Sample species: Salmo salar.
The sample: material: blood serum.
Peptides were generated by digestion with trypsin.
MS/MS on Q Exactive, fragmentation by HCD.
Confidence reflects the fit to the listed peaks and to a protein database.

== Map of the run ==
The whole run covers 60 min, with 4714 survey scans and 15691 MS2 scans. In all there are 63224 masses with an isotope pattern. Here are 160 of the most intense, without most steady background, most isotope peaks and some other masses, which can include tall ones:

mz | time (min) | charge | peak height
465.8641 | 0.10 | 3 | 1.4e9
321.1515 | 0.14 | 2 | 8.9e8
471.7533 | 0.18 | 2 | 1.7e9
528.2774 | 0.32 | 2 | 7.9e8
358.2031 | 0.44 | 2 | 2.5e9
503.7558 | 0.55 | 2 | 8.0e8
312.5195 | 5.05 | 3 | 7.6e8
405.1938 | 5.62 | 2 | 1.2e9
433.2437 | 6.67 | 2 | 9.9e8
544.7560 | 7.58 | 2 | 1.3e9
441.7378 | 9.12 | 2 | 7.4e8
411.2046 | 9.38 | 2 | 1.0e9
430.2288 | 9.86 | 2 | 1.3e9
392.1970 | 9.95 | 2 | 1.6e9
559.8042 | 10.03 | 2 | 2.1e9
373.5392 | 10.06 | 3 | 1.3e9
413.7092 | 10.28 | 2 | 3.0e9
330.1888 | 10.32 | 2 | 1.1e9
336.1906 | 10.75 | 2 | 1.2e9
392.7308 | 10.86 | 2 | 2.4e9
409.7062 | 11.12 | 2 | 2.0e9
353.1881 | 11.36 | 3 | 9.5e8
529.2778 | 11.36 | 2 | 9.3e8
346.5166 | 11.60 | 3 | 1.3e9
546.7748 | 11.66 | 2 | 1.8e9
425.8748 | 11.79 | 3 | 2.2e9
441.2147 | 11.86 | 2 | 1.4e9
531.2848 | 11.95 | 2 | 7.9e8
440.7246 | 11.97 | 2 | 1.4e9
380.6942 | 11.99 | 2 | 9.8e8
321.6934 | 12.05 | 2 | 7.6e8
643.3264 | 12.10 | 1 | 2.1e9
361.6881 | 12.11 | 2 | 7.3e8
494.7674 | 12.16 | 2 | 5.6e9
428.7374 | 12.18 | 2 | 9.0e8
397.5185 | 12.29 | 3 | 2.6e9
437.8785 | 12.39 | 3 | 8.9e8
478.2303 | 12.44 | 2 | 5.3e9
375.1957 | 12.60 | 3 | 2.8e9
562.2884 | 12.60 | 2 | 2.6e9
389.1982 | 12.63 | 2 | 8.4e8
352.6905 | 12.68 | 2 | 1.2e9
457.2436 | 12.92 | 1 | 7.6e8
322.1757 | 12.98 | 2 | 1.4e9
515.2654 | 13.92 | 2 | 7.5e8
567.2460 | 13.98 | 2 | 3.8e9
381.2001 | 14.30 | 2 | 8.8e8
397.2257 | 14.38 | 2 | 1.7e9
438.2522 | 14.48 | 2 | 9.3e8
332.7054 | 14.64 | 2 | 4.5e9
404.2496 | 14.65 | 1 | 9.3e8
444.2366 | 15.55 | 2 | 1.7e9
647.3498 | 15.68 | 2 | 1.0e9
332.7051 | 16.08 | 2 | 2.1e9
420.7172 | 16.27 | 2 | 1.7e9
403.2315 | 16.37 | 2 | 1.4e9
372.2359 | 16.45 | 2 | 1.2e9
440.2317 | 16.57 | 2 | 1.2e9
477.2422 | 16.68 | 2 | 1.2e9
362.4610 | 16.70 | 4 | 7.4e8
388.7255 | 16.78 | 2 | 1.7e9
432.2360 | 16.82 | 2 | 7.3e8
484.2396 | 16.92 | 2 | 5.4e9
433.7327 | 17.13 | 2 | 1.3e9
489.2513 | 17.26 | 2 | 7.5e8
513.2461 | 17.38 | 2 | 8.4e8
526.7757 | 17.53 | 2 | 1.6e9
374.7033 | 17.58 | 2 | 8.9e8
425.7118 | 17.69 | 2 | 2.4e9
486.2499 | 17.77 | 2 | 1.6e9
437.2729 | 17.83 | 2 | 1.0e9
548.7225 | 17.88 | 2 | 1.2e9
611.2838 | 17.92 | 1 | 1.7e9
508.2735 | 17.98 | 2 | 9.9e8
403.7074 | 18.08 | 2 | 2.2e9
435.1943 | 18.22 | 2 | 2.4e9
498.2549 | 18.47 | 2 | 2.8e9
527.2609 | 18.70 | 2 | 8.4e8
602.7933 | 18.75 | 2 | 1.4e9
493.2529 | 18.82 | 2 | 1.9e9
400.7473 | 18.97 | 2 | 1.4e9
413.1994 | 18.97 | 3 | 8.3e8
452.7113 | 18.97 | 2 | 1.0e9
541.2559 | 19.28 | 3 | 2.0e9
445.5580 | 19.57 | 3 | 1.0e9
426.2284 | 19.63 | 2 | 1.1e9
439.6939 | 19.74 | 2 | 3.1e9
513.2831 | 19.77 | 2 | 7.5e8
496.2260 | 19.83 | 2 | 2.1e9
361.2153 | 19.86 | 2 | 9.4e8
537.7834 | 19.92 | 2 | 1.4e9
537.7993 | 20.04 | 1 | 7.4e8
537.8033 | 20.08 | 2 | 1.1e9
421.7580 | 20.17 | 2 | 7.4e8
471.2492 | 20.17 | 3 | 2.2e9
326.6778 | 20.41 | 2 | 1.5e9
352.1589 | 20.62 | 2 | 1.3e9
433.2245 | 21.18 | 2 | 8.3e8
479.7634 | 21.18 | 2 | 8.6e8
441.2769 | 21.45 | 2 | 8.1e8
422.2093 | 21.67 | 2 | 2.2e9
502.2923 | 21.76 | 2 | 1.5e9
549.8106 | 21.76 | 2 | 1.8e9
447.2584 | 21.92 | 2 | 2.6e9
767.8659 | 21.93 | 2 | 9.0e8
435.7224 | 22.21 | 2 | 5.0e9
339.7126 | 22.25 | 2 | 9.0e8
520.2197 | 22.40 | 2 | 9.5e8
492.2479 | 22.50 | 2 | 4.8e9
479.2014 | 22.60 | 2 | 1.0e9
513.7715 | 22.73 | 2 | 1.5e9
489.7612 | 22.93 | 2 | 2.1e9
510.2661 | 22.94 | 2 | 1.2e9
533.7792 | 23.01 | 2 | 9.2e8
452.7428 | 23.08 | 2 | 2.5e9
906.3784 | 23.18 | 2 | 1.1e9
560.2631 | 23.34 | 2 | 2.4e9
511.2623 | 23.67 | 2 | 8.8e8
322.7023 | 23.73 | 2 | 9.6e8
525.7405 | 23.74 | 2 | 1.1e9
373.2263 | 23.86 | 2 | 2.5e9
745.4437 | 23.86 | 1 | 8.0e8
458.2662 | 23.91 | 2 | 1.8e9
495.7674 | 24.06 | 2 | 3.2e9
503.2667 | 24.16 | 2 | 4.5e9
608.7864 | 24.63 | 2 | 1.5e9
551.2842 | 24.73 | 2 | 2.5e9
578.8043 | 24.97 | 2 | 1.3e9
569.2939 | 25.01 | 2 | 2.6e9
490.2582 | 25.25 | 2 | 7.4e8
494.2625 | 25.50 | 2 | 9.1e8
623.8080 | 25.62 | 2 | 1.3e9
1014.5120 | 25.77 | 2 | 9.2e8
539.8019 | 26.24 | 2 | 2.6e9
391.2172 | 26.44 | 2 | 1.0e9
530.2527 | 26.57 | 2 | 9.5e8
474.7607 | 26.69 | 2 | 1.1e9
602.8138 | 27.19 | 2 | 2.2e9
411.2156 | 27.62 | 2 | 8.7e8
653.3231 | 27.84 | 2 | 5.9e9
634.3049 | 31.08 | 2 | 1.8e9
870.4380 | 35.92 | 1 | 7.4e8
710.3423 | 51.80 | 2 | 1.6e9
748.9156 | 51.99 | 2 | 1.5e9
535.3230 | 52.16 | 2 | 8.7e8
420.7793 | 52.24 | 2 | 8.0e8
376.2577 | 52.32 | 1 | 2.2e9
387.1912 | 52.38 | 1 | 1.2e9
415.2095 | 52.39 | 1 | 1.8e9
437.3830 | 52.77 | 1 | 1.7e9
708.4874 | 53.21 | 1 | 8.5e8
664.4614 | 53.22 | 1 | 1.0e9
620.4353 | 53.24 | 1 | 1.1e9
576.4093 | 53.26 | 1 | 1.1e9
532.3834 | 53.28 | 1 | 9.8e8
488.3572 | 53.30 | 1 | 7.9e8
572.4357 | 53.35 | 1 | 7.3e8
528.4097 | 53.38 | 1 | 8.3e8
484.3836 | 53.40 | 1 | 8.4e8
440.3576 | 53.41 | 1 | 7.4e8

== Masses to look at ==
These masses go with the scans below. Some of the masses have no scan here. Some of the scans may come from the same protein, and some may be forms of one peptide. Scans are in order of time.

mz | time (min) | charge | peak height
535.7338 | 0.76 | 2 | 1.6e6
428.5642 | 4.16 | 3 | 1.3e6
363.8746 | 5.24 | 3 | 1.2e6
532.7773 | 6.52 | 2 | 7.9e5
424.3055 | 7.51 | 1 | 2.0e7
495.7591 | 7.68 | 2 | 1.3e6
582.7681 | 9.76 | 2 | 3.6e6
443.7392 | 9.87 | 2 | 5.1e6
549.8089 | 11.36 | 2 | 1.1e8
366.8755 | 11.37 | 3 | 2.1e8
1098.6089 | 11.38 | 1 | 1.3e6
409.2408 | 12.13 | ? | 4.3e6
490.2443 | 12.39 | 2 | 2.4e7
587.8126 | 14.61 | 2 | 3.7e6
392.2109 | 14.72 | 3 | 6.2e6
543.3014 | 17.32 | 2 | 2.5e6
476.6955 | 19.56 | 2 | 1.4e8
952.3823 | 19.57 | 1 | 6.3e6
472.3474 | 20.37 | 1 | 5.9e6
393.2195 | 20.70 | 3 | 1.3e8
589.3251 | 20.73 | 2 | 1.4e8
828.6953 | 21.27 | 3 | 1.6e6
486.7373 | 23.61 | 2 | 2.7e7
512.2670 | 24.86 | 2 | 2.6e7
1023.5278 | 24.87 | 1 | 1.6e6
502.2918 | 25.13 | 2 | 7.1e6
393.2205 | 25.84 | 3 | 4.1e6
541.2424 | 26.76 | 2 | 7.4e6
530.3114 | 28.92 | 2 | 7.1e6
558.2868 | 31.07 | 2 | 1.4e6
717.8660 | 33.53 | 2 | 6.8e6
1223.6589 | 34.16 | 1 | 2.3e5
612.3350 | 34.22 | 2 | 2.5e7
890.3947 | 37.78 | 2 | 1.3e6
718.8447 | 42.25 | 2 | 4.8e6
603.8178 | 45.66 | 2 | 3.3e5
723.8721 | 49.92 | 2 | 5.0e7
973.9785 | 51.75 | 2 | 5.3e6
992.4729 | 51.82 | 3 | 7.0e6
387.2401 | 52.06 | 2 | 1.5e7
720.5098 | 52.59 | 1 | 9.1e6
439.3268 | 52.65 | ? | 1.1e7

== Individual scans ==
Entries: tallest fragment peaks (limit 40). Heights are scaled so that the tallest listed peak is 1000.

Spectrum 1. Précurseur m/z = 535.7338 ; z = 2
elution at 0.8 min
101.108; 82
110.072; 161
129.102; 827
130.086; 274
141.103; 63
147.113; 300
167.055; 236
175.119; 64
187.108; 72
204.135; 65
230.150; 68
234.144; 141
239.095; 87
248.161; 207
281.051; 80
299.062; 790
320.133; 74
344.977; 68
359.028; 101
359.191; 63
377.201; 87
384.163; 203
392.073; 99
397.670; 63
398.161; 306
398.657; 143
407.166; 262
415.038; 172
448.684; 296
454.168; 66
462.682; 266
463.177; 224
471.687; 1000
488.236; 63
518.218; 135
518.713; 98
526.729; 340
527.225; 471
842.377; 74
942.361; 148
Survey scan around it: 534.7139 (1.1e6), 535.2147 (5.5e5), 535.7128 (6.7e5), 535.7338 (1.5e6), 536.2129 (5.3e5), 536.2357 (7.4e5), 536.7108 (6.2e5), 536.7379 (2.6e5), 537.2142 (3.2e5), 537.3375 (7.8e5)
Fragment annotation: no assignments
Peptide call: no reliable match

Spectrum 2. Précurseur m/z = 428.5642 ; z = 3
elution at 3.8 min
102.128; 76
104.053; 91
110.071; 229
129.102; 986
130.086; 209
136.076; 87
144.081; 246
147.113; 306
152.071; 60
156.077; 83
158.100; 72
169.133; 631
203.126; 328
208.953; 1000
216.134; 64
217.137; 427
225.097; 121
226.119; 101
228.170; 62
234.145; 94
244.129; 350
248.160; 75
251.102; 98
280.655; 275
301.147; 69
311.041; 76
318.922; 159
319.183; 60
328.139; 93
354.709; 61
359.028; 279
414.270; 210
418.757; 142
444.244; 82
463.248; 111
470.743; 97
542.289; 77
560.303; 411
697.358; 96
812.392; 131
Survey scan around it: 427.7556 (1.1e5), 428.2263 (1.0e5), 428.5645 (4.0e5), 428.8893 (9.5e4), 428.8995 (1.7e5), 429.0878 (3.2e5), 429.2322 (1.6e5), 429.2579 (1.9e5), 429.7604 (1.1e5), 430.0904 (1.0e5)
Fragment annotation:
104.05 → immonium M
110.07 → immonium H
129.10 → y1-H2O
130.09 → y1-NH3
147.11 → y1
216.13 → y2-H2O
217.14 → a2
234.15 → y2
280.66 → y5++
463.25 → y4
470.74 → y8++
542.29 → y5-H2O
560.30 → y5
697.36 → y6
812.39 → y7
Peptide call: IMVKN[+0.9840]HPTQSK
Conf.: near certain, 99%
From: Complement C3 (LOC106595495, A0A1S3QRL5)

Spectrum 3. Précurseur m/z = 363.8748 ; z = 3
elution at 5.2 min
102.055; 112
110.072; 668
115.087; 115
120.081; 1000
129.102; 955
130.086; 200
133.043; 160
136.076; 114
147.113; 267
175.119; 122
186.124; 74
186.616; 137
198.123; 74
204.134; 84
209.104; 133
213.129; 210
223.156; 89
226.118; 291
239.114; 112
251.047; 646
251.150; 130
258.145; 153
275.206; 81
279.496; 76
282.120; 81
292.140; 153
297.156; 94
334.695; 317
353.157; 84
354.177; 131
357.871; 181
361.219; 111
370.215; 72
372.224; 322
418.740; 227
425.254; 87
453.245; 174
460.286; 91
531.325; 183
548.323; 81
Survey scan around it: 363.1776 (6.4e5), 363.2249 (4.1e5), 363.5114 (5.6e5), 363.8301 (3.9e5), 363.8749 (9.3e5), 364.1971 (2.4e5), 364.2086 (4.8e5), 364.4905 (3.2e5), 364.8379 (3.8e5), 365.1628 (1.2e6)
Fragment annotation:
102.06 → a1
129.10 → y1-H2O
130.09 → y1-NH3
133.04 → immonium C(cam)
147.11 → y1
275.21 → y2
297.16 → b3-H2O
354.18 → b4-H2O
357.87 → p-H2O+++
453.25 → b5-H2O
548.32 → y4
Peptide call: EGKGVAC[+57.0215]LKK
Conf.: very likely, 90%
From: Complement C3 (LOC106595495, A0A1S3QRL5)

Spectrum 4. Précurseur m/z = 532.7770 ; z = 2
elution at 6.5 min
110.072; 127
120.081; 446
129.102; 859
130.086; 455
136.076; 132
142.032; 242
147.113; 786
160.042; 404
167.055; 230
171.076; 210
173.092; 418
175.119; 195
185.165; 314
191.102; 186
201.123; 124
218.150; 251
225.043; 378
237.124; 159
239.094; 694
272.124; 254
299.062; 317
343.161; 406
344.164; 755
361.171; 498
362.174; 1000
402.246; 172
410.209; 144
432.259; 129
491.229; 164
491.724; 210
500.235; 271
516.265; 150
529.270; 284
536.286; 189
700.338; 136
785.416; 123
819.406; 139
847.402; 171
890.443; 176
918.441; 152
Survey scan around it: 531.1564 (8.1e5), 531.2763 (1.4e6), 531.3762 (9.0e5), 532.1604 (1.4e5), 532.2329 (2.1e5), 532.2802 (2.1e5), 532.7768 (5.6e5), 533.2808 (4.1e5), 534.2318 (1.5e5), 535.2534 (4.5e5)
Fragment annotation:
120.08 → immonium F
129.10 → a2
130.09 → y1-NH3
147.11 → y1
201.12 → y2-NH3
218.15 → y2
529.27 → b5
536.29 → y5
700.34 → b7
819.41 → a8
847.40 → b8
890.44 → y8-H2O
918.44 → b9
Peptide call: GVTRDNGFAK
Conf.: very likely, 90%
From: Complement C3 (LOC106595495, A0A1S3QRL5)

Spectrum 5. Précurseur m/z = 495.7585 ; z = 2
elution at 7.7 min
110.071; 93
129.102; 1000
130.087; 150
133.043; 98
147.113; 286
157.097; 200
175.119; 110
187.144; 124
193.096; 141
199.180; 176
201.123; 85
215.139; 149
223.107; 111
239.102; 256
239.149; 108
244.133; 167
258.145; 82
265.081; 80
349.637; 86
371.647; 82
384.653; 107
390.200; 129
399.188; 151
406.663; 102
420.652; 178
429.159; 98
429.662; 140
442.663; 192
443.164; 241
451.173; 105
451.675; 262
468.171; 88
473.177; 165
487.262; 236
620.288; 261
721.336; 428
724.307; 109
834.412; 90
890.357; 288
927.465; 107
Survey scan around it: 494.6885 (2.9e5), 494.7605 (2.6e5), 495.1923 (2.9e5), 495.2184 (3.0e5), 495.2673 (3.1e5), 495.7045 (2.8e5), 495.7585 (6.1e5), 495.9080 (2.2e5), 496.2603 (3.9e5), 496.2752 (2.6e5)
Fragment annotation:
129.10 → a2
130.09 → y1-NH3
147.11 → y1
157.10 → b2
258.15 → y2-H2O
390.20 → y3
620.29 → y5
721.34 → y6
834.41 → y7
Peptide call: GVITTENEK
Conf.: near certain, 99%
From: Complement C3 (LOC106595495, A0A1S3QRL5)

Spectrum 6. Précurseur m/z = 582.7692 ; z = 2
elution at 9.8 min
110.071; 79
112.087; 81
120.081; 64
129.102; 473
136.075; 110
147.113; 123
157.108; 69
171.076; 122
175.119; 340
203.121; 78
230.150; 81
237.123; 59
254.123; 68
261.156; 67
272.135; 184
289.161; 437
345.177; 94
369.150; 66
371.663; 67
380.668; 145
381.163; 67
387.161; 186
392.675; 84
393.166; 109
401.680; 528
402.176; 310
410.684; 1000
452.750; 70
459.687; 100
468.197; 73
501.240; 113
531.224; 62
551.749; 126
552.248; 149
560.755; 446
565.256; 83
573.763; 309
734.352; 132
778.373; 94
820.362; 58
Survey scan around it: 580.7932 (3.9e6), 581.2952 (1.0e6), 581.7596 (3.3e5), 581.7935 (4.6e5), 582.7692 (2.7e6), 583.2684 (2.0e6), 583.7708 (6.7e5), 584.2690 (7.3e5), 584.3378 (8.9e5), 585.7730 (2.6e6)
Fragment annotation:
112.09 → immonium R-NH3
157.11 → y1-H2O
175.12 → y1
230.15 → b2
272.14 → y2-NH3
289.16 → y2
345.18 → b3
401.68 → y7-H2O++
402.18 → y7-NH3++
410.68 → y7++
459.69 → y8-NH3++
468.20 → y8++
573.76 → p-H2O++
820.36 → y7
Peptide call: TKDPAIPDNR + a calcium ion in place of two protons (+37.947 Da) (site open)
Conf.: long shot, 30%
From: Complement C3 (LOC106595495, A0A1S3QRL5), if the peptide is right

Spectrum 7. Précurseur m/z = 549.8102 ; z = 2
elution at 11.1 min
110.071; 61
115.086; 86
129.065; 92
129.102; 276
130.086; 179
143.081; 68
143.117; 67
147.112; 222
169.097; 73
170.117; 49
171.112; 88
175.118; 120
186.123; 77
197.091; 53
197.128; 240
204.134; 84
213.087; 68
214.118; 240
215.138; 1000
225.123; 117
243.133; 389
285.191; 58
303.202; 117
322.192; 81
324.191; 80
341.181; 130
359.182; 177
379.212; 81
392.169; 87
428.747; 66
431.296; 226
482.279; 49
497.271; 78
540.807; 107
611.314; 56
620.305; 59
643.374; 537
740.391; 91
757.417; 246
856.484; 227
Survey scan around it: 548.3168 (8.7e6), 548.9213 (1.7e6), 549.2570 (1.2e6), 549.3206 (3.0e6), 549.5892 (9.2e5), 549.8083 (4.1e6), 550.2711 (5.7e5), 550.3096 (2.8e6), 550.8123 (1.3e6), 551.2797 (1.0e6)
Fragment annotation:
129.10 → y1-H2O
130.09 → y1-NH3
147.11 → y1
186.12 → internal KG
213.09 → internal PD
214.12 → internal VN
215.14 → a2
225.12 → b2-H2O
243.13 → b2
285.19 → y3-H2O
303.20 → y3
322.19 → y6++
324.19 → b3-H2O
341.18 → internal PDK
379.21 → y7++
428.75 → y8++
431.30 → y4
497.27 → internal PDKGV
540.81 → p-H2O++
643.37 → y6
740.39 → y7-NH3
757.42 → y7
856.48 → y8
Peptide call: EIVNPDKGVK
Conf.: near certain, 98%
From: Complement C3 (LOC106595495, A0A1S3QRL5)

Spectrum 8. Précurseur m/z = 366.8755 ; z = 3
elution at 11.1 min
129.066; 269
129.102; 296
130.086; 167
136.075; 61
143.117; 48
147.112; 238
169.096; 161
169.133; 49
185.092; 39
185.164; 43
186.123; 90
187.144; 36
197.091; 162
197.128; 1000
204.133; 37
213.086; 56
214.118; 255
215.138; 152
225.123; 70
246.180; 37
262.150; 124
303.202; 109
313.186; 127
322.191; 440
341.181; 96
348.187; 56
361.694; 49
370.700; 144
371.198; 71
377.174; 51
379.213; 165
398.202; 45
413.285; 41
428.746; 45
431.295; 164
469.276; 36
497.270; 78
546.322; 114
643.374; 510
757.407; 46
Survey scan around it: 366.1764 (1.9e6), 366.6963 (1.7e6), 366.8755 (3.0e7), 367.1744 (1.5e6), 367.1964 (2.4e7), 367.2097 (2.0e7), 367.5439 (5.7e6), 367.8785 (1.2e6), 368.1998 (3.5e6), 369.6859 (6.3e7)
The same neutral mass as scan 7, at another charge and at about the same time. Recurring here: that scan's y1, y3, y4, y6, y6++, y7++ and y8++.
Fragment annotation:
129.10 → y1-H2O
130.09 → y1-NH3
147.11 → y1
185.09 → internal PD-CO
186.12 → internal KG
213.09 → internal PD
214.12 → internal VN
215.14 → a2
225.12 → b2-H2O
246.18 → y2
303.20 → y3
313.19 → y6-H2O++
322.19 → y6++
341.18 → internal PDK
370.70 → y7-NH3++
379.21 → y7++
398.20 → internal PDKG
413.29 → y4-H2O
428.75 → y8++
431.30 → y4
497.27 → internal PDKGV
546.32 → y5
643.37 → y6
Peptide call: EIVNPDKGVK
Conf.: near certain, 99%
From: Complement C3 (LOC106595495, A0A1S3QRL5)

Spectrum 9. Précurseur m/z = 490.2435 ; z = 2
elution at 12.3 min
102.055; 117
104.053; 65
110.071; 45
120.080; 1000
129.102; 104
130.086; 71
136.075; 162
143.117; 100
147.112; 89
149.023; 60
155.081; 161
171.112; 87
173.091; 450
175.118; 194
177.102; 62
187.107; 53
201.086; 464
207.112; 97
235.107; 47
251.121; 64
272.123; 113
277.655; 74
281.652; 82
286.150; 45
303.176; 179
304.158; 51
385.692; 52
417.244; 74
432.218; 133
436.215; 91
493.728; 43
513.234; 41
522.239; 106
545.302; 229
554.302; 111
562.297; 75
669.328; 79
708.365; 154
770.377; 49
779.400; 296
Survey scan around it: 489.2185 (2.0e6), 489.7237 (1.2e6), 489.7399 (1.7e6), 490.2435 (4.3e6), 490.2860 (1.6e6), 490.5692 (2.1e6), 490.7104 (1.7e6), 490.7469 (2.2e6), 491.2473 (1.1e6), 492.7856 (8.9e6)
Fragment annotation:
102.06 → immonium E
136.08 → immonium Y
173.09 → a2
175.12 → y1
201.09 → b2
207.11 → internal AY-CO
235.11 → internal AY
272.12 → b3
286.15 → y2-NH3
303.18 → y2
432.22 → y3
545.30 → y4
708.37 → y5
779.40 → y6
Peptide call: AEAYLEQR
Conf.: near certain, 99%
From: a variant or close relative of Complement C3 (LOC106595495, A0A1S3QRL5)

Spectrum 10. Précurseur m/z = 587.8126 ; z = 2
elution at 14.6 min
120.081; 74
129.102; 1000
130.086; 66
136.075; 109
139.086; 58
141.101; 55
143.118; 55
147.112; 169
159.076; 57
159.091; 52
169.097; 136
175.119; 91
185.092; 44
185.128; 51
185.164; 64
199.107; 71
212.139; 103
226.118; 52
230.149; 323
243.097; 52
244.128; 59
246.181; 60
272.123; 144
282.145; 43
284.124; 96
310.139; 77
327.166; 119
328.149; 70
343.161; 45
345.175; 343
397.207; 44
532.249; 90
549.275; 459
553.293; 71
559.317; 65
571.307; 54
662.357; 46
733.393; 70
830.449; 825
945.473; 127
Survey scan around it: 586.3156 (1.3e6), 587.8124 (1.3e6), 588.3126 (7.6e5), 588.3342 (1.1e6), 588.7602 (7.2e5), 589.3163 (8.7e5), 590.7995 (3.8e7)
Fragment annotation:
136.08 → immonium Y
141.10 → internal PA-CO
169.10 → internal PA
175.12 → y1
185.13 → internal AI
212.14 → b2-H2O
230.15 → b2
244.13 → internal KD
284.12 → internal DPA
327.17 → b3-H2O
328.15 → b3-NH3
345.18 → b3
397.21 → internal DPAI
532.25 → y4-NH3
549.28 → y4
662.36 → y5
733.39 → y6
830.45 → y7
945.47 → y8
Peptide call: TKDPAIPYNR
Conf.: near certain, 99%
From: a variant or close relative of Complement C3 (LOC106595495, A0A1S3QRL5)

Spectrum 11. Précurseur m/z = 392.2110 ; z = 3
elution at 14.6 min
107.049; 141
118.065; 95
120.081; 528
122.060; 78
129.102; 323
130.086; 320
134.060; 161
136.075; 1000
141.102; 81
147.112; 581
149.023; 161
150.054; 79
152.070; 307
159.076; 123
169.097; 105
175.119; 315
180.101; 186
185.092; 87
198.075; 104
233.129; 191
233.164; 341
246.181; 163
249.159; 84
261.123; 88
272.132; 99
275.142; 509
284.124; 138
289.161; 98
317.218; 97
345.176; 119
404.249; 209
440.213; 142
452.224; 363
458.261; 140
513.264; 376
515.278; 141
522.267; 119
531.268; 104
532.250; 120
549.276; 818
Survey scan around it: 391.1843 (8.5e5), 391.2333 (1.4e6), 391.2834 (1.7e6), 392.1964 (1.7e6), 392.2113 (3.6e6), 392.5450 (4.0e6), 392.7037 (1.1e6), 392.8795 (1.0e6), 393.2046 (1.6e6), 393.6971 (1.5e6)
The same neutral mass as scan 10, at another charge and at about the same time. Recurring here: that scan's b3, y1 and y4.
Fragment annotation:
136.08 → immonium Y
141.10 → internal PA-CO
169.10 → internal PA
175.12 → y1
233.13 → internal PY-CO
261.12 → internal PY
272.13 → y2-NH3
275.14 → y4++
284.12 → internal DPA
289.16 → y2
345.18 → b3
452.22 → y3
513.26 → b5
531.27 → y4-H2O
532.25 → y4-NH3
549.28 → y4
Peptide call: TKDPAIPYNR
Conf.: near certain, 99%
From: a variant or close relative of Complement C3 (LOC106595495, A0A1S3QRL5)

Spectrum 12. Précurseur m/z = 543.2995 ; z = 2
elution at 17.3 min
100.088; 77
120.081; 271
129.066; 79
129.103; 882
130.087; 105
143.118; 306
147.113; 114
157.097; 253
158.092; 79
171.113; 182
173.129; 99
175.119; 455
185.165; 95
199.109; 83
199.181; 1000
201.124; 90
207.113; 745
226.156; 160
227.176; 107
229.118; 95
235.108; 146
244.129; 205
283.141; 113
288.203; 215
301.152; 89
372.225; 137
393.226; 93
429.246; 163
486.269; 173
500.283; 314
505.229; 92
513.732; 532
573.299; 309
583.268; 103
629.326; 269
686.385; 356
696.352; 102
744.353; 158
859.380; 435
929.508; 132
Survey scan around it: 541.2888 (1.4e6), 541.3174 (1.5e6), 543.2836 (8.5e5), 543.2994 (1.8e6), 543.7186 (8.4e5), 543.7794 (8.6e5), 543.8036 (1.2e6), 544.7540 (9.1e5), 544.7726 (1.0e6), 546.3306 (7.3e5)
Fragment annotation:
129.10 → a2
130.09 → y1-NH3
147.11 → y1
157.10 → b2
244.13 → b3
283.14 → b4-H2O
301.15 → b4
393.23 → y8++
429.25 → y4
486.27 → y5
573.30 → y6
686.39 → y7
929.51 → y10
Peptide call: GVSGVLSGPGQK
Conf.: near certain, 99%
From: Complement C1q subcomponent subunit C (c1qc, A0ABM3CI90)

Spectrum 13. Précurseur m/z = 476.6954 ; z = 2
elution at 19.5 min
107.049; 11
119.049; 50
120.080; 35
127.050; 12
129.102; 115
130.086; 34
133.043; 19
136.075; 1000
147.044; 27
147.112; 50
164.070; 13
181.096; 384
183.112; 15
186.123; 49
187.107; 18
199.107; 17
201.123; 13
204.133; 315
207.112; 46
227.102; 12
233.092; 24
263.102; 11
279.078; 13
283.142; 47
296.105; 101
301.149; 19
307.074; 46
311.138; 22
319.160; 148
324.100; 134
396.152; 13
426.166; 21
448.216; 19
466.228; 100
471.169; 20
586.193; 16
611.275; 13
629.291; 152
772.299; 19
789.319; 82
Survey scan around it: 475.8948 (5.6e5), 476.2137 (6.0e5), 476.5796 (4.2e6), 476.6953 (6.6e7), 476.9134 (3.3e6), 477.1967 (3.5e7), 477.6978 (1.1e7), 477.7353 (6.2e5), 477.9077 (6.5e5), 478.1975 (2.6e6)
Fragment annotation:
120.08 → immonium F
129.10 → y1-H2O
130.09 → y1-NH3
133.04 → immonium C(cam)
136.08 → immonium Y
147.11 → y1
186.12 → y2-H2O
187.11 → y2-NH3
204.13 → y2
263.10 → internal FD
283.14 → internal YF-CO
296.11 → a2
301.15 → y3-H2O
311.14 → internal YF
319.16 → y3
324.10 → b2
426.17 → internal YFD
448.22 → y4-H2O
466.23 → y4
471.17 → internal C[+57.0215]YF
586.19 → internal C[+57.0215]YFD
611.28 → y5-H2O
629.29 → y5
772.30 → y6-NH3
789.32 → y6
Peptide call: YC[+57.0215]YFDGK
Conf.: near certain, 99%
From: Properdin (LOC106566833, A0A1S3LII4)

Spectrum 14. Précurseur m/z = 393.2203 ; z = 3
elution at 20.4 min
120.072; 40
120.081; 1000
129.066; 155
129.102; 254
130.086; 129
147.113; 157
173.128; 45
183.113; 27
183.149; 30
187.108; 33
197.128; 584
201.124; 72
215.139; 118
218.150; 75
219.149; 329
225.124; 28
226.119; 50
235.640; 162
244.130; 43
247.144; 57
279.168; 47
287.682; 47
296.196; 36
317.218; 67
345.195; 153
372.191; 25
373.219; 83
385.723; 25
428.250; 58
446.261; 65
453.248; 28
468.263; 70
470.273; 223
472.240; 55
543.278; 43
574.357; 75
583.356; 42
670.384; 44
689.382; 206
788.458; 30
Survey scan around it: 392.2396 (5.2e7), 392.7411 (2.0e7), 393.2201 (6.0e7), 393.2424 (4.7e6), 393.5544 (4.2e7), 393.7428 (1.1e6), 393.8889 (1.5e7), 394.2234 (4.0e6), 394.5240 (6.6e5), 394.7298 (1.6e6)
Fragment annotation:
120.08 → immonium F
129.10 → y1-H2O
130.09 → y1-NH3
147.11 → y1
201.12 → y2-NH3
215.14 → a2
218.15 → y2
219.15 → internal FV-CO
225.12 → b2-H2O
244.13 → internal DK
247.14 → internal FV
279.17 → y5-NH3++
287.68 → y5++
317.22 → y3
345.20 → y6++
372.19 → b3-H2O
385.72 → y7-H2O++
428.25 → y4-H2O
446.26 → y4
468.26 → y8++
472.24 → b8-NH3++
574.36 → y5
689.38 → y6
788.46 → y7
Peptide call: EIFVDKEVAK
Conf.: near certain, 99%
From: Complement C3 (LOC106595495, A0A1S3QRL5)
Probably co-isolated: LSLPPTR [z=2] - y3 373.22, y4 470.27, y5 583.36, y6 670.38

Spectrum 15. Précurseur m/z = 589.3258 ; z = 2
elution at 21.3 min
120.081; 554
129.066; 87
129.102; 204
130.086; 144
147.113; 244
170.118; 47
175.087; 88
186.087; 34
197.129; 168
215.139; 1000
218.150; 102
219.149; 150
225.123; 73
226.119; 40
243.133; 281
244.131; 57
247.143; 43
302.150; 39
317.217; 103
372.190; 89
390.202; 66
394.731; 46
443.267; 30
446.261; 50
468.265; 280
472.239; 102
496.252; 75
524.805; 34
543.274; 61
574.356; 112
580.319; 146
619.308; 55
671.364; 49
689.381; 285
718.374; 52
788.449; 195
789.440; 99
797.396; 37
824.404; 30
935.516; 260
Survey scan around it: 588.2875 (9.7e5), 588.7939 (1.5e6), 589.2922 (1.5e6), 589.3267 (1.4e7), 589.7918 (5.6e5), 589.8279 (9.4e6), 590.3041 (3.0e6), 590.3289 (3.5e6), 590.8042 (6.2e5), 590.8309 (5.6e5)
Same neutral mass as scan 14, at another charge. Recurring here: scan 14's y1, y2, y3, y4, y5, y6, y7 and y8++.
Fragment annotation:
120.08 → immonium F
129.10 → y1-H2O
130.09 → y1-NH3
147.11 → y1
215.14 → a2
218.15 → y2
219.15 → internal FV-CO
225.12 → b2-H2O
243.13 → b2
244.13 → internal DK
247.14 → internal FV
317.22 → y3
372.19 → b3-H2O
390.20 → b3
394.73 → y7++
446.26 → y4
468.27 → y8++
472.24 → b8-NH3++
524.81 → y9++
574.36 → y5
580.32 → p-H2O++
689.38 → y6
788.45 → y7
935.52 → y8
Peptide call: EIFVDKEVAK
Conf.: near certain, 99%
From: Complement C3 (LOC106595495, A0A1S3QRL5)

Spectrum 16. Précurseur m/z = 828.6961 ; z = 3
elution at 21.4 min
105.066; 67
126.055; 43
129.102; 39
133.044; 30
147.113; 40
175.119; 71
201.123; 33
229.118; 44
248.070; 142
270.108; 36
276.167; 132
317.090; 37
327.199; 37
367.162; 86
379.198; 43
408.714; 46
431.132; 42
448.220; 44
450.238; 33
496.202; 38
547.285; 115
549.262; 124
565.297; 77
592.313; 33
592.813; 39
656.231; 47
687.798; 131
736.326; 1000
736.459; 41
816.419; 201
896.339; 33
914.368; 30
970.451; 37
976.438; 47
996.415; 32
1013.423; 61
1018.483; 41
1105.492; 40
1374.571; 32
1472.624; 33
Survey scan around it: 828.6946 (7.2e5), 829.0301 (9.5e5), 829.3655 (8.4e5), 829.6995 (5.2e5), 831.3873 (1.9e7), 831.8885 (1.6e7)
Fragment annotation:
133.04 → immonium C(cam)
175.12 → y1
248.07 → b2
270.11 → internal PGD
276.17 → y2
317.09 → b3-H2O
367.16 → internal PPGD
379.20 → internal PPPS
408.71 → y8++
431.13 → b4-H2O
496.20 → internal PPGDE
549.26 → y5
565.30 → internal PPPSSV
656.23 → internal PPGDEC[+57.0215]
687.80 → y13++
736.33 → y14++
816.42 → y8
914.37 → b9
976.44 → y9
996.42 → b10-NH3
1013.42 → b10
1018.48 → y20++
1105.49 → y10
1374.57 → y13
Peptide call: SC[+57.0215]SNPPPSSVPPGDEC[+57.0215]PGLGSETR
Conf.: very likely, 90%
From: Properdin (LOC106566833, A0A1S3LII4)

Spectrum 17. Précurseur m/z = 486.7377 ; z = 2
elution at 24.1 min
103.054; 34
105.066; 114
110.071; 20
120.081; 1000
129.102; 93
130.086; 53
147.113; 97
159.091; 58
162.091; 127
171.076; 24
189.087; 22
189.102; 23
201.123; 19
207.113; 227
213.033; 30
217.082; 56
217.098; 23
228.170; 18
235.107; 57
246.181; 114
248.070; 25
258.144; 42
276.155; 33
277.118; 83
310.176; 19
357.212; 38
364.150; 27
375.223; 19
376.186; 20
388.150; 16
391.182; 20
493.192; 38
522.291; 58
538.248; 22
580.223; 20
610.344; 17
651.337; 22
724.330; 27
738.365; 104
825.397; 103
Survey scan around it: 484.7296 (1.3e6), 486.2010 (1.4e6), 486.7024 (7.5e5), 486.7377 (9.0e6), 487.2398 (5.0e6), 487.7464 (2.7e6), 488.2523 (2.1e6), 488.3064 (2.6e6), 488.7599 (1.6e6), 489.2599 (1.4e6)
Fragment annotation:
120.08 → immonium F
129.10 → y1-H2O
130.09 → y1-NH3
147.11 → y1
189.09 → internal SE-CO
207.11 → a2
217.08 → internal SE
217.10 → b2-H2O
228.17 → y2-H2O
235.11 → b2
246.18 → y2
277.12 → internal EF
357.21 → y3-H2O
364.15 → internal SEF
375.22 → y3
376.19 → internal FEV
493.19 → internal SEFE
522.29 → y4
651.34 → y5
738.37 → y6
825.40 → y7
Peptide call: FSSEFEVK
Conf.: near certain, 99%
From: a variant or close relative of Complement C3 (LOC106595495, A0A1S3QRL5)

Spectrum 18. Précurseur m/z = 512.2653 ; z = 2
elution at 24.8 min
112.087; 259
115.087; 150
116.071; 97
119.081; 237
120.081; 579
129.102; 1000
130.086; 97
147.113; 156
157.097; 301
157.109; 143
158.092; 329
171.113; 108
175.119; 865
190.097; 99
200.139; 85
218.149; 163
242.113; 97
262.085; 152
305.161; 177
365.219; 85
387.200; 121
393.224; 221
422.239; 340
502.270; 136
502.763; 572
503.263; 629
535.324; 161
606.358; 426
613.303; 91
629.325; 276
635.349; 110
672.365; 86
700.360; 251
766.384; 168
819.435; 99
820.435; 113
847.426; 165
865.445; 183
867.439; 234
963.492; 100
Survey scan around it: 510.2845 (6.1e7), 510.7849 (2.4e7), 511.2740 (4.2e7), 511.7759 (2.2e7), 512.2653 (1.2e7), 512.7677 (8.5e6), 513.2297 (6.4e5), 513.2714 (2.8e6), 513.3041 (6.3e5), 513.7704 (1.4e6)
Fragment annotation:
120.08 → immonium F
129.10 → a2
130.09 → y1-NH3
147.11 → y1
157.10 → b2
171.11 → internal IG
200.14 → y2-H2O
218.15 → y2
262.09 → internal TC[+57.0215]
365.22 → y3
422.24 → y4
503.26 → p-H2O++
535.32 → y5
606.36 → y6
766.38 → y7
867.44 → y8
Peptide call: GVTC[+57.0215]AIGFAK
Conf.: near certain, 99%
From: a variant or close relative of Complement C3 (LOC106595495, A0A1S3QRL5)
Probably co-isolated: RTELEAFR [z=2] - y1 175.12, b3 387.20, y3 393.22, b5 629.33, y5 635.35, b6 700.36, b7 847.43, y7 865.45

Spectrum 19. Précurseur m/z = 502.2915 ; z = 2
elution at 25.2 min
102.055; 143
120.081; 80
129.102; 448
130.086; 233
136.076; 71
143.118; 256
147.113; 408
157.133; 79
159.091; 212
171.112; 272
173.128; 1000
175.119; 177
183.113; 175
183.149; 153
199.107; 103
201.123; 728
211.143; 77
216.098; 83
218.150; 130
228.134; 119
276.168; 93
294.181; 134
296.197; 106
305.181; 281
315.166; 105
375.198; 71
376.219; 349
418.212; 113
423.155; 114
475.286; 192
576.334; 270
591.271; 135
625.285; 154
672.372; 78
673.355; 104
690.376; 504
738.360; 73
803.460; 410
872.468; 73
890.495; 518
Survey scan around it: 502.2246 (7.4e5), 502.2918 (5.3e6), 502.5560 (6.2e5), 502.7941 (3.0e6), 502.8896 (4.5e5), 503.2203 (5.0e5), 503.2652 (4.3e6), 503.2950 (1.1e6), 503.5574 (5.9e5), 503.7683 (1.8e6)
Fragment annotation:
129.10 → y1-H2O
130.09 → y1-NH3
143.12 → internal VA-CO
147.11 → y1
171.11 → internal VA
173.13 → a2
183.11 → b2-H2O
201.12 → b2
216.10 → internal NT
218.15 → y2
228.13 → internal LN
296.20 → b3-H2O
305.18 → y3
315.17 → internal SLN
376.22 → y4
475.29 → y5
576.33 → y6
672.37 → y7-H2O
673.36 → y7-NH3
690.38 → y7
803.46 → y8
890.50 → y9
Peptide call: ISLNTVASAK
Conf.: near certain, 99%
From: Complement C3 (LOC106595495, A0A1S3QRL5)

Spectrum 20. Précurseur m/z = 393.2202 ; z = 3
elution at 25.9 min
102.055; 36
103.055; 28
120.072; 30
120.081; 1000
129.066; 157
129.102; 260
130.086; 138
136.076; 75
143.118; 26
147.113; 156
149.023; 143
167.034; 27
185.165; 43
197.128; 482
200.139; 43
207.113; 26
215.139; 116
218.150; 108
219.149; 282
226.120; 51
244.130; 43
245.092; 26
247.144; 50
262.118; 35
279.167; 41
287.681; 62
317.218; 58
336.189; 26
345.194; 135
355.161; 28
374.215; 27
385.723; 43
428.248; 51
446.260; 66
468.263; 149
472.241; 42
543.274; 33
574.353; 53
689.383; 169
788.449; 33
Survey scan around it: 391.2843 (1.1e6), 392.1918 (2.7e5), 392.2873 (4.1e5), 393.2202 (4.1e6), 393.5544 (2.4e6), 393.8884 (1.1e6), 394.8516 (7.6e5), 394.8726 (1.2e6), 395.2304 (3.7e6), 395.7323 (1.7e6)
Same precursor as scan 14, but 5 min later. The peaks in common include scan 14's y3, y4, y5, y5++, y6, y6++, y7 and y8++.
Fragment annotation:
102.06 → a1
120.08 → immonium F
129.10 → y1-H2O
130.09 → y1-NH3
147.11 → y1
200.14 → y2-H2O
215.14 → a2
218.15 → y2
219.15 → internal FV-CO
244.13 → internal DK
247.14 → internal FV
279.17 → y5-NH3++
287.68 → y5++
317.22 → y3
336.19 → y6-H2O++
345.19 → y6++
385.72 → y7-H2O++
428.25 → y4-H2O
446.26 → y4
468.26 → y8++
472.24 → b8-NH3++
574.35 → y5
689.38 → y6
788.45 → y7
Peptide call: EIFVDKEVAK
Conf.: near certain, 99%
From: Complement C3 (LOC106595495, A0A1S3QRL5)

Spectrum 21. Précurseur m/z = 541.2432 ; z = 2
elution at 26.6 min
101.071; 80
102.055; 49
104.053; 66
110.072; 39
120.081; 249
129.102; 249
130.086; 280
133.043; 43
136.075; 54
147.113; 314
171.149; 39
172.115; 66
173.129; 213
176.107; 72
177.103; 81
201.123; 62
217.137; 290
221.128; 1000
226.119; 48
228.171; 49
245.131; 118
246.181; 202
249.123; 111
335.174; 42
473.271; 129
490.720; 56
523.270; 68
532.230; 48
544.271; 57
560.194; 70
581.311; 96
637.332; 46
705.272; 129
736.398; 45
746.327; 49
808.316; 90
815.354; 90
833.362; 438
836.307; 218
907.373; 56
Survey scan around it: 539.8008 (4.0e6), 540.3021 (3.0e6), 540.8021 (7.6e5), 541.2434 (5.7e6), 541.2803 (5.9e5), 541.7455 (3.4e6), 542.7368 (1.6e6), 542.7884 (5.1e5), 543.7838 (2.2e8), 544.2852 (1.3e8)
Fragment annotation:
120.08 → immonium F
129.10 → y1-H2O
130.09 → y1-NH3
147.11 → y1
221.13 → a2
228.17 → y2-H2O
246.18 → y2
249.12 → b2
490.72 → y8++
544.27 → y4
746.33 → y6
808.32 → a7
815.35 → y7-H2O
833.36 → y7
836.31 → b7
Peptide call: TFSSDFEVK with a sodium ion in place of a proton (+21.982 Da); the site is not settled
Conf.: very likely, 90%
From: Complement C3 (LOC106595495, A0A1S3QRL5)

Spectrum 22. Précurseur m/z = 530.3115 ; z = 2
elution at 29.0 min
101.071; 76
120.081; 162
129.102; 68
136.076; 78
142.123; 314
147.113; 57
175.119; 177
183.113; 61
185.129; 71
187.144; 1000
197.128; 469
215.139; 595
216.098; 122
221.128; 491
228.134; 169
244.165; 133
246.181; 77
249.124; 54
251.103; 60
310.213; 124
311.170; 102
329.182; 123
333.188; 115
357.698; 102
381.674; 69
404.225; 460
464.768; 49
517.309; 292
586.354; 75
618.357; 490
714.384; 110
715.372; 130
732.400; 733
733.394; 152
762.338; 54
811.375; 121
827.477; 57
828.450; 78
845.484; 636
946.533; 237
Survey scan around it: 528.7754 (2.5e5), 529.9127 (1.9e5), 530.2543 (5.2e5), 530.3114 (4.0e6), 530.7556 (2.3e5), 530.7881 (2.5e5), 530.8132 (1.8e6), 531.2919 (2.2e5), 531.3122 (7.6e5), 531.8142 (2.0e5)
Fragment annotation:
175.12 → y1
185.13 → internal LA
187.14 → a2
197.13 → b2-H2O
215.14 → b2
216.10 → internal NT
228.13 → internal LN
310.21 → b3-H2O
311.17 → internal TLN-H2O
329.18 → internal TLN
333.19 → y3
357.70 → y7-H2O++
404.23 → y4
464.77 → y9-H2O++
517.31 → y5
618.36 → y6
714.38 → y7-H2O
715.37 → y7-NH3
732.40 → y7
827.48 → y8-H2O
828.45 → y8-NH3
845.48 → y8
946.53 → y9
Peptide call: ITLNTLASAR
Conf.: near certain, 99%
From: a variant or close relative of Complement C3 (LOC106595495, A0A1S3QRL5)

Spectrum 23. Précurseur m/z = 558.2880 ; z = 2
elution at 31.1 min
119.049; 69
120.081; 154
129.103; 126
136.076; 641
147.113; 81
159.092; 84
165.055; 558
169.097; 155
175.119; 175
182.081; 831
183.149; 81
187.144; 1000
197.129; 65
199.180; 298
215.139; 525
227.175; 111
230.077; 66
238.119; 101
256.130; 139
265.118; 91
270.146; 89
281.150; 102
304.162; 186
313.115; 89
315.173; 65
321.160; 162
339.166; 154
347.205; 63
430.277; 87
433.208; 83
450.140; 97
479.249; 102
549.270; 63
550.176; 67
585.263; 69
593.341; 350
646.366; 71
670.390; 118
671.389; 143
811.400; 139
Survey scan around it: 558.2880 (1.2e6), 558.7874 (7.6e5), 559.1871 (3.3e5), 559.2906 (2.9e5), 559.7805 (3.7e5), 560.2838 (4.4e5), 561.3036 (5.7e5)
Fragment annotation:
136.08 → immonium Y
169.10 → internal PA
182.08 → y1
187.14 → a2
197.13 → b2-H2O
215.14 → b2
238.12 → internal PAS-H2O
256.13 → internal PAS
265.12 → internal YT
270.15 → internal TPA
281.15 → y2
433.21 → internal YTPA
479.25 → b4
549.27 → p-H2O++
Peptide call: TIYTPASTVY
Conf.: likely, 65%
From: Complement C3 (LOC106595495, A0A1S3QRL5), if the peptide is right

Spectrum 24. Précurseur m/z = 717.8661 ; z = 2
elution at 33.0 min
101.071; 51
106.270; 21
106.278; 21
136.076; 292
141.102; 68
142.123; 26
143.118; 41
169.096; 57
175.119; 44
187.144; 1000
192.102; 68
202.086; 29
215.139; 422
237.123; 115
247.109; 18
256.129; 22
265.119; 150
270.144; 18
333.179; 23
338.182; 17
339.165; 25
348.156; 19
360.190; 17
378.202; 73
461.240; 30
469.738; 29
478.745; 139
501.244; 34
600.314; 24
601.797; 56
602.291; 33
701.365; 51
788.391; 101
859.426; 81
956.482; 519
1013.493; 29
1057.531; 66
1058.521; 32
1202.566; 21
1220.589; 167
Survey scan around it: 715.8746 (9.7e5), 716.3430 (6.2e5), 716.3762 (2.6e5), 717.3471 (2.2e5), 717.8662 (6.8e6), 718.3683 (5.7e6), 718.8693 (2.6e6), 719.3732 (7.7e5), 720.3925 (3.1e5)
Fragment annotation:
136.08 → immonium Y
141.10 → internal PA-CO
169.10 → internal PA
175.12 → y1
187.14 → a2
215.14 → b2
237.12 → internal YT-CO
247.11 → internal YT-H2O
256.13 → internal PAS
265.12 → internal YT
270.14 → internal TPA
338.18 → y2
360.19 → b3-H2O
378.20 → b3
461.24 → b4-H2O
469.74 → y8-H2O++
478.75 → y8++
501.24 → y3
600.31 → y4
601.80 → y10-H2O++
602.29 → y10-NH3++
701.37 → y5
788.39 → y6
859.43 → y7
956.48 → y8
1057.53 → y9
1220.59 → y10
Peptide call: TIYTPASTVYYR
Conf.: near certain, 99%
From: Complement C3 (LOC106595495, A0A1S3QRL5)

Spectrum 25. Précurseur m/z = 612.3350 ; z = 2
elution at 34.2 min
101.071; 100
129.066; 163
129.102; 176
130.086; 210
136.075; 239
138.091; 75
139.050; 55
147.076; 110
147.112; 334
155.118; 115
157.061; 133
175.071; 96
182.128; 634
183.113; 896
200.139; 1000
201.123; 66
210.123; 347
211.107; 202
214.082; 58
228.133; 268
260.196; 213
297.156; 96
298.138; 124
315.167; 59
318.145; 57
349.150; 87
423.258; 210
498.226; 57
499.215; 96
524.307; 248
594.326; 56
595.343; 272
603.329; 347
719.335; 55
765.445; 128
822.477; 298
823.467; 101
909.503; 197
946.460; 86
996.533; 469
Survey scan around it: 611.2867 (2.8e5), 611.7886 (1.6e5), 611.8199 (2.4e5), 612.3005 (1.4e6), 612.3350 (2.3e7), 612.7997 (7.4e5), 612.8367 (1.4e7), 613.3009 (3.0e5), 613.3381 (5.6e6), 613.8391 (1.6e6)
Fragment annotation:
101.07 → a1
129.10 → y1-H2O
130.09 → y1-NH3
136.08 → immonium Y
147.08 → internal SS-CO
147.11 → y1
157.06 → internal SS-H2O
175.07 → internal SS
200.14 → a2
210.12 → b2-H2O
211.11 → b2-NH3
228.13 → b2
260.20 → y2
297.16 → b3-H2O
298.14 → b3-NH3
315.17 → b3
423.26 → y3
498.23 → b6-H2O
499.22 → b6-NH3
524.31 → y4
595.34 → y5
603.33 → p-H2O++
765.45 → y7
822.48 → y8
909.50 → y9
946.46 → b10-H2O
996.53 → y10
Peptide call: QVSSGGLATYLK
Conf.: near certain, 99%
From: Complement C1q subcomponent subunit C (c1qc, A0ABM3CI90)

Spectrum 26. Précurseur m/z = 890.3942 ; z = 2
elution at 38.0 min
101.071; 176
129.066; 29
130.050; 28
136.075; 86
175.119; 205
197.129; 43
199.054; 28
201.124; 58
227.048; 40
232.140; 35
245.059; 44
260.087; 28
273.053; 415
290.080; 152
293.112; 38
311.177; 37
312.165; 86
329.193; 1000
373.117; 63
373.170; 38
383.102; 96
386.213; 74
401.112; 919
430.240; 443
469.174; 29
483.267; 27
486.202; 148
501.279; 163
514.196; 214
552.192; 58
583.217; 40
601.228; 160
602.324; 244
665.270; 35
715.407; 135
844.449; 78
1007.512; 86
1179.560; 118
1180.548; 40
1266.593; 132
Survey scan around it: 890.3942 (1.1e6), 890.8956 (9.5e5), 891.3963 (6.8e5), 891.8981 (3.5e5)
Fragment annotation: no assignments
Peptide call: no confident match

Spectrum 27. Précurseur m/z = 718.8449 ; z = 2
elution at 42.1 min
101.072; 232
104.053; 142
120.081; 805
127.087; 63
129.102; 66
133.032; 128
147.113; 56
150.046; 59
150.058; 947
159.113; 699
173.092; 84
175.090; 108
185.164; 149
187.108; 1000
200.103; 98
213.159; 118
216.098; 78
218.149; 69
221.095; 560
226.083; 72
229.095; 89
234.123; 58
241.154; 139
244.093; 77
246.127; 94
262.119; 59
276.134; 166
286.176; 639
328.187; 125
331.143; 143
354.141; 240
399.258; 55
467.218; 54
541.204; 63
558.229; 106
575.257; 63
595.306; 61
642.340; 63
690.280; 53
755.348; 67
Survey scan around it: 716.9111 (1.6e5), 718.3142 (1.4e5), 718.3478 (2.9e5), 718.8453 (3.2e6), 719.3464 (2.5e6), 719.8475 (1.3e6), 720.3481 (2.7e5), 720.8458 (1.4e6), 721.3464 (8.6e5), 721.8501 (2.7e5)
Fragment annotation:
101.07 → immonium Q
104.05 → immonium M
120.08 → immonium F
150.06 → y1
159.11 → a2
185.16 → internal VL-CO
187.11 → b2
200.10 → internal QA
213.16 → internal VL
216.10 → internal DQ-CO
221.10 → y2
229.10 → internal NN
234.12 → internal NF-CO
244.09 → internal DQ
262.12 → internal NF
276.13 → internal FQ
286.18 → b3
328.19 → internal VLD
331.14 → y3-H2O
399.26 → b4
642.34 → b6
Peptide call: SVVLDQANNFQAM
Conf.: near certain, 99%
From: Complement C3 (LOC106595495, A0A1S3QRL5)

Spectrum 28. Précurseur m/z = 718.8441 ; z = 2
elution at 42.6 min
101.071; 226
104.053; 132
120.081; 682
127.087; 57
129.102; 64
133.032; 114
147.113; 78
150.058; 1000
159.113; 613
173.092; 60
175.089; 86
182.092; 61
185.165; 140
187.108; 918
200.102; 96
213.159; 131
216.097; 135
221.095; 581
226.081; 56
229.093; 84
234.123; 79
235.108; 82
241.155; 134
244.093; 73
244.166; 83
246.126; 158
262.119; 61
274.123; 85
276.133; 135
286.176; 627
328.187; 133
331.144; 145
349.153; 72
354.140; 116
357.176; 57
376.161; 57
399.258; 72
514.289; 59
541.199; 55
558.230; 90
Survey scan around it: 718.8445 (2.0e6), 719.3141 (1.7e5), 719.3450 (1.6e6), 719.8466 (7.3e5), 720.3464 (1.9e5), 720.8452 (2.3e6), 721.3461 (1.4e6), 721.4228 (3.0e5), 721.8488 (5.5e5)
The same precursor as scan 27. Shared peaks include that scan's b2, b3, b4, y1 and y2.
Fragment annotation:
101.07 → immonium Q
104.05 → immonium M
120.08 → immonium F
150.06 → y1
159.11 → a2
185.17 → internal VL-CO
187.11 → b2
200.10 → internal QA
213.16 → internal VL
216.10 → internal DQ-CO
221.10 → y2
229.09 → internal NN
234.12 → internal NF-CO
244.09 → internal DQ
262.12 → internal NF
276.13 → internal FQ
286.18 → b3
328.19 → internal VLD
331.14 → y3-H2O
349.15 → y3
357.18 → internal LDQ
376.16 → internal NNF
399.26 → b4
514.29 → b5
Peptide call: SVVLDQANNFQAM
Conf.: near certain, 99%
From: Complement C3 (LOC106595495, A0A1S3QRL5)

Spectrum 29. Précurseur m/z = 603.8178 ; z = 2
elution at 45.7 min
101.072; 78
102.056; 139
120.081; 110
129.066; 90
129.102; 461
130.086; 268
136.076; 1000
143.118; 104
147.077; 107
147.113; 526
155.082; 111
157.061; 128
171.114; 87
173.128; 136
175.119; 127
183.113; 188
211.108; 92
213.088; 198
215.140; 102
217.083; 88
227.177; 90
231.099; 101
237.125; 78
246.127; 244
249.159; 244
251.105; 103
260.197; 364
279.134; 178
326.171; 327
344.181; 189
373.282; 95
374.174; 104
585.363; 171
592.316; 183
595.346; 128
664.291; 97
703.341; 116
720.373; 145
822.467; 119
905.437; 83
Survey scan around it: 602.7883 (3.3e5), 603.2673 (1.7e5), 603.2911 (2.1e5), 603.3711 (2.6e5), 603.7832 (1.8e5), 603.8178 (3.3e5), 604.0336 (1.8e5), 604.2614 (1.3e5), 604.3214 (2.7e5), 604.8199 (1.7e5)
Compared with scan 25, the neutral mass is about 17.03 Da lighter. The peaks in common include that scan's y1, y2, y5 and y8.
Fragment annotation:
101.07 → immonium Q
129.10 → y1-H2O
130.09 → y1-NH3
136.08 → immonium Y
147.11 → y1
183.11 → a2
211.11 → b2
260.20 → y2
595.35 → y5
822.47 → y8
Peptide call: [-17.0265]-QVSSGGLATYLK
Conf.: very likely, 90%
From: Complement C1q subcomponent subunit C (c1qc, A0ABM3CI90)

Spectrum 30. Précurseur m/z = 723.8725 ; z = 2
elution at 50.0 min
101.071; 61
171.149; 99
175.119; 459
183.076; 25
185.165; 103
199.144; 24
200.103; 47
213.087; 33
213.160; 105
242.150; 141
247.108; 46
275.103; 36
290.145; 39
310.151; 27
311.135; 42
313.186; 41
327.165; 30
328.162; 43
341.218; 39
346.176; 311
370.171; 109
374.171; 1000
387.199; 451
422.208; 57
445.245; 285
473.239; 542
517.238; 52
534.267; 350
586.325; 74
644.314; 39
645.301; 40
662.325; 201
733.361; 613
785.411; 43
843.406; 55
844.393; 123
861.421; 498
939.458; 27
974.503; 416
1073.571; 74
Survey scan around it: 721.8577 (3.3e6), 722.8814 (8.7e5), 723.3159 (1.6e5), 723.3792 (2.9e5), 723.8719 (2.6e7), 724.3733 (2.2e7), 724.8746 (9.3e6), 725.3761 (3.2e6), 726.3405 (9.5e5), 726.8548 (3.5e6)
Fragment annotation:
101.07 → immonium Q
171.15 → internal VV-CO
175.12 → y1
185.17 → internal VL-CO
199.14 → internal VV
200.10 → internal QA
213.09 → internal PD
213.16 → internal VL
242.15 → internal LQ
247.11 → a2
275.10 → b2
290.15 → y2
313.19 → internal LQA
328.16 → internal QAQ
341.22 → internal VLQ
346.18 → a3
370.17 → y3-NH3
374.17 → b3
387.20 → y3
422.21 → y7-H2O++
445.25 → a4
473.24 → b4
517.24 → y4-NH3
534.27 → y4
586.33 → b5
644.31 → y5-H2O
645.30 → y5-NH3
662.33 → y5
733.36 → y6
785.41 → b7
843.41 → y7-H2O
844.39 → y7-NH3
861.42 → y7
974.50 → y8
1073.57 → y9
Peptide call: [-17.0265]-QYVVLQAQFPDR
Conf.: near certain, 99%
From: Complement C3 (LOC106595495, A0A1S3QRL5)

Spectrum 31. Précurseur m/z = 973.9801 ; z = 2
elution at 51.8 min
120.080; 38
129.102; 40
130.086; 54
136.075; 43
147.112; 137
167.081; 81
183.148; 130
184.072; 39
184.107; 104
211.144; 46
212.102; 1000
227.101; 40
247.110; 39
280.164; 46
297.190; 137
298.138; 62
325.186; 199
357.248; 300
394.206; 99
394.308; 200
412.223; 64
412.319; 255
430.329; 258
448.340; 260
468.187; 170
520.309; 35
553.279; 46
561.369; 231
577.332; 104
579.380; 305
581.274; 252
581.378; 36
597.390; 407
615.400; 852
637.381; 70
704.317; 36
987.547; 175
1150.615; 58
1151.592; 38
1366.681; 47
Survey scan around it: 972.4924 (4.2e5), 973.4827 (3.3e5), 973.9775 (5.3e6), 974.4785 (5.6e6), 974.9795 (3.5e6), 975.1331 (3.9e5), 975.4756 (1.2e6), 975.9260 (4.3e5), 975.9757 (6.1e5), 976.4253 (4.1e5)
Fragment annotation:
129.10 → y1-H2O
130.09 → y1-NH3
136.08 → immonium Y
147.11 → y1
298.14 → internal PEA
325.19 → internal IPN
357.25 → y3
468.19 → b4
520.31 → y4
553.28 → a5
577.33 → y5
581.27 → b5
704.32 → internal PNLSEY
987.55 → y9
1150.62 → y10
1366.68 → y12
Peptide call: C[+39.9949]IPNLSEYPEAIGYPIK
Conf.: likely, 70%
From: Properdin (LOC106566833, A0A1S3LII4), if the peptide is right

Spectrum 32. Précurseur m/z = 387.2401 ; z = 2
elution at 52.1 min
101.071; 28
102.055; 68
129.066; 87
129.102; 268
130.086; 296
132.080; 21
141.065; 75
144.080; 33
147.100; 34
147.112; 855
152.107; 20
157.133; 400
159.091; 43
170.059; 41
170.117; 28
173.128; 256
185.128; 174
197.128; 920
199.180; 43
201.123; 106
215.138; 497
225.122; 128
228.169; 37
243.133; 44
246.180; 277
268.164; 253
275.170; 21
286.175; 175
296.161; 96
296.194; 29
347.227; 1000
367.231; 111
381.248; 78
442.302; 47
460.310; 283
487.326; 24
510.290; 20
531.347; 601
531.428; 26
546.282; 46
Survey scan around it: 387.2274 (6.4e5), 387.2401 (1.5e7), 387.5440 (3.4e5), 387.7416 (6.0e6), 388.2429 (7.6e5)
Fragment annotation:
102.06 → a1
129.10 → y1-H2O
130.09 → y1-NH3
147.11 → y1
157.13 → internal LA-CO
173.13 → internal TV-CO
185.13 → internal LA
201.12 → internal TV
215.14 → a2
225.12 → b2-H2O
228.17 → y2-H2O
243.13 → b2
246.18 → y2
286.18 → a3
296.16 → b3-H2O
347.23 → y3
442.30 → y4-H2O
460.31 → y4
510.29 → b5-H2O
531.35 → y5
Peptide call: ELAITVK
Conf.: near certain, 99%
From: Complement C3 (LOC106595495, A0A1S3QRL5)

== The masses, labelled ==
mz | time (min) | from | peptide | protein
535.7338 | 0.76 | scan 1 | no label | -
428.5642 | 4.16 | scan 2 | IMVKN[+0.9840]HPTQSK | Complement C3 (A0A1S3QRL5)
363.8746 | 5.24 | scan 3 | EGKGVAC[+57.0215]LKK | Complement C3 (A0A1S3QRL5)
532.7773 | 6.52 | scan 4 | GVTRDNGFAK | Complement C3 (A0A1S3QRL5)
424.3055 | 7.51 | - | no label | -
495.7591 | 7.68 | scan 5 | GVITTENEK | Complement C3 (A0A1S3QRL5)
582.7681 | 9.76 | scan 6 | TKDPAIPDNR with a calcium ion in place of two protons (+37.947 Da); the site is not settled (only a guess) | Complement C3 (A0A1S3QRL5), if the peptide is right
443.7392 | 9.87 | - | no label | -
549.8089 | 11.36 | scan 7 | EIVNPDKGVK | Complement C3 (A0A1S3QRL5)
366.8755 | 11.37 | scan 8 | EIVNPDKGVK | Complement C3 (A0A1S3QRL5)
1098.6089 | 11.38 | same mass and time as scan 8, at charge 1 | EIVNPDKGVK | Complement C3 (A0A1S3QRL5)
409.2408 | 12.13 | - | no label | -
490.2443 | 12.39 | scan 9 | AEAYLEQR | a variant or close relative of Complement C3 (A0A1S3QRL5)
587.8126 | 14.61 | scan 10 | TKDPAIPYNR | a variant or close relative of Complement C3 (A0A1S3QRL5)
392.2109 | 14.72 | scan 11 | TKDPAIPYNR | a variant or close relative of Complement C3 (A0A1S3QRL5)
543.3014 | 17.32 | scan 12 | GVSGVLSGPGQK | c1qc
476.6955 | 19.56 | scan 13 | YC[+57.0215]YFDGK | Properdin (A0A1S3LII4)
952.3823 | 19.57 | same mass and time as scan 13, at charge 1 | YC[+57.0215]YFDGK | Properdin (A0A1S3LII4)
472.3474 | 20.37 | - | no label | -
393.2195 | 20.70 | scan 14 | EIFVDKEVAK | Complement C3 (A0A1S3QRL5)
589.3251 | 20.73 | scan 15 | EIFVDKEVAK | Complement C3 (A0A1S3QRL5)
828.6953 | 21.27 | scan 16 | SC[+57.0215]SNPPPSSVPPGDEC[+57.0215]PGLGSETR | Properdin (A0A1S3LII4)
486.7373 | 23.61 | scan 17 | FSSEFEVK | a variant or close relative of Complement C3 (A0A1S3QRL5)
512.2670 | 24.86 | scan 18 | GVTC[+57.0215]AIGFAK | a variant or close relative of Complement C3 (A0A1S3QRL5)
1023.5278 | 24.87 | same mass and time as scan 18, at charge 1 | GVTC[+57.0215]AIGFAK | a variant or close relative of Complement C3 (A0A1S3QRL5)
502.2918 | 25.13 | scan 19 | ISLNTVASAK | Complement C3 (A0A1S3QRL5)
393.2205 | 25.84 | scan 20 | EIFVDKEVAK | Complement C3 (A0A1S3QRL5)
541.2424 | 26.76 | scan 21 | TFSSDFEVK with a sodium ion in place of a proton (+21.982 Da); the site is not settled | Complement C3 (A0A1S3QRL5)
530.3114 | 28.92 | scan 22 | ITLNTLASAR | a variant or close relative of Complement C3 (A0A1S3QRL5)
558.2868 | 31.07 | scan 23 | TIYTPASTVY (uncertain) | Complement C3 (A0A1S3QRL5), if the peptide is right
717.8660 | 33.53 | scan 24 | TIYTPASTVYYR | Complement C3 (A0A1S3QRL5)
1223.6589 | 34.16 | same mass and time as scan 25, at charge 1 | QVSSGGLATYLK | c1qc
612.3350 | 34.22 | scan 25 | QVSSGGLATYLK | c1qc
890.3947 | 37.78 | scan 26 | no label | -
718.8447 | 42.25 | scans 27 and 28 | SVVLDQANNFQAM | Complement C3 (A0A1S3QRL5)
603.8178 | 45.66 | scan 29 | [-17.0265]-QVSSGGLATYLK | c1qc
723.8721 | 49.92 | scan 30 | [-17.0265]-QYVVLQAQFPDR | Complement C3 (A0A1S3QRL5)
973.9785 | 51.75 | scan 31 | C[+39.9949]IPNLSEYPEAIGYPIK (uncertain) | Properdin (A0A1S3LII4), if the peptide is right
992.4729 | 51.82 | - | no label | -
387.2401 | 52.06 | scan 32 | ELAITVK | Complement C3 (A0A1S3QRL5)
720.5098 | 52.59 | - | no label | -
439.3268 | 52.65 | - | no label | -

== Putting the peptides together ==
- Scans 2, 3, 4, 5, 7, 8, 9, 10, 11, 14, 15, 17, 18, 19, 20, 21, 22, 24, 27, 28, 30 and 32: 17 peptides of Complement C3 (LOC106595495, A0A1S3QRL5) or of its close relatives. Scans 6 and 23 may belong here too.
- Scans 12, 25 and 29: 2 peptides of Complement C1q subcomponent subunit C (c1qc, A0ABM3CI90). These scans cover residues 53-64 and 198-209 of its 242 residues.
- Scans 13 and 16: 2 peptides of Properdin (LOC106566833, A0A1S3LII4). These scans cover residues 215-238 and 366-372 of its 447 residues. Scan 31 may belong here too.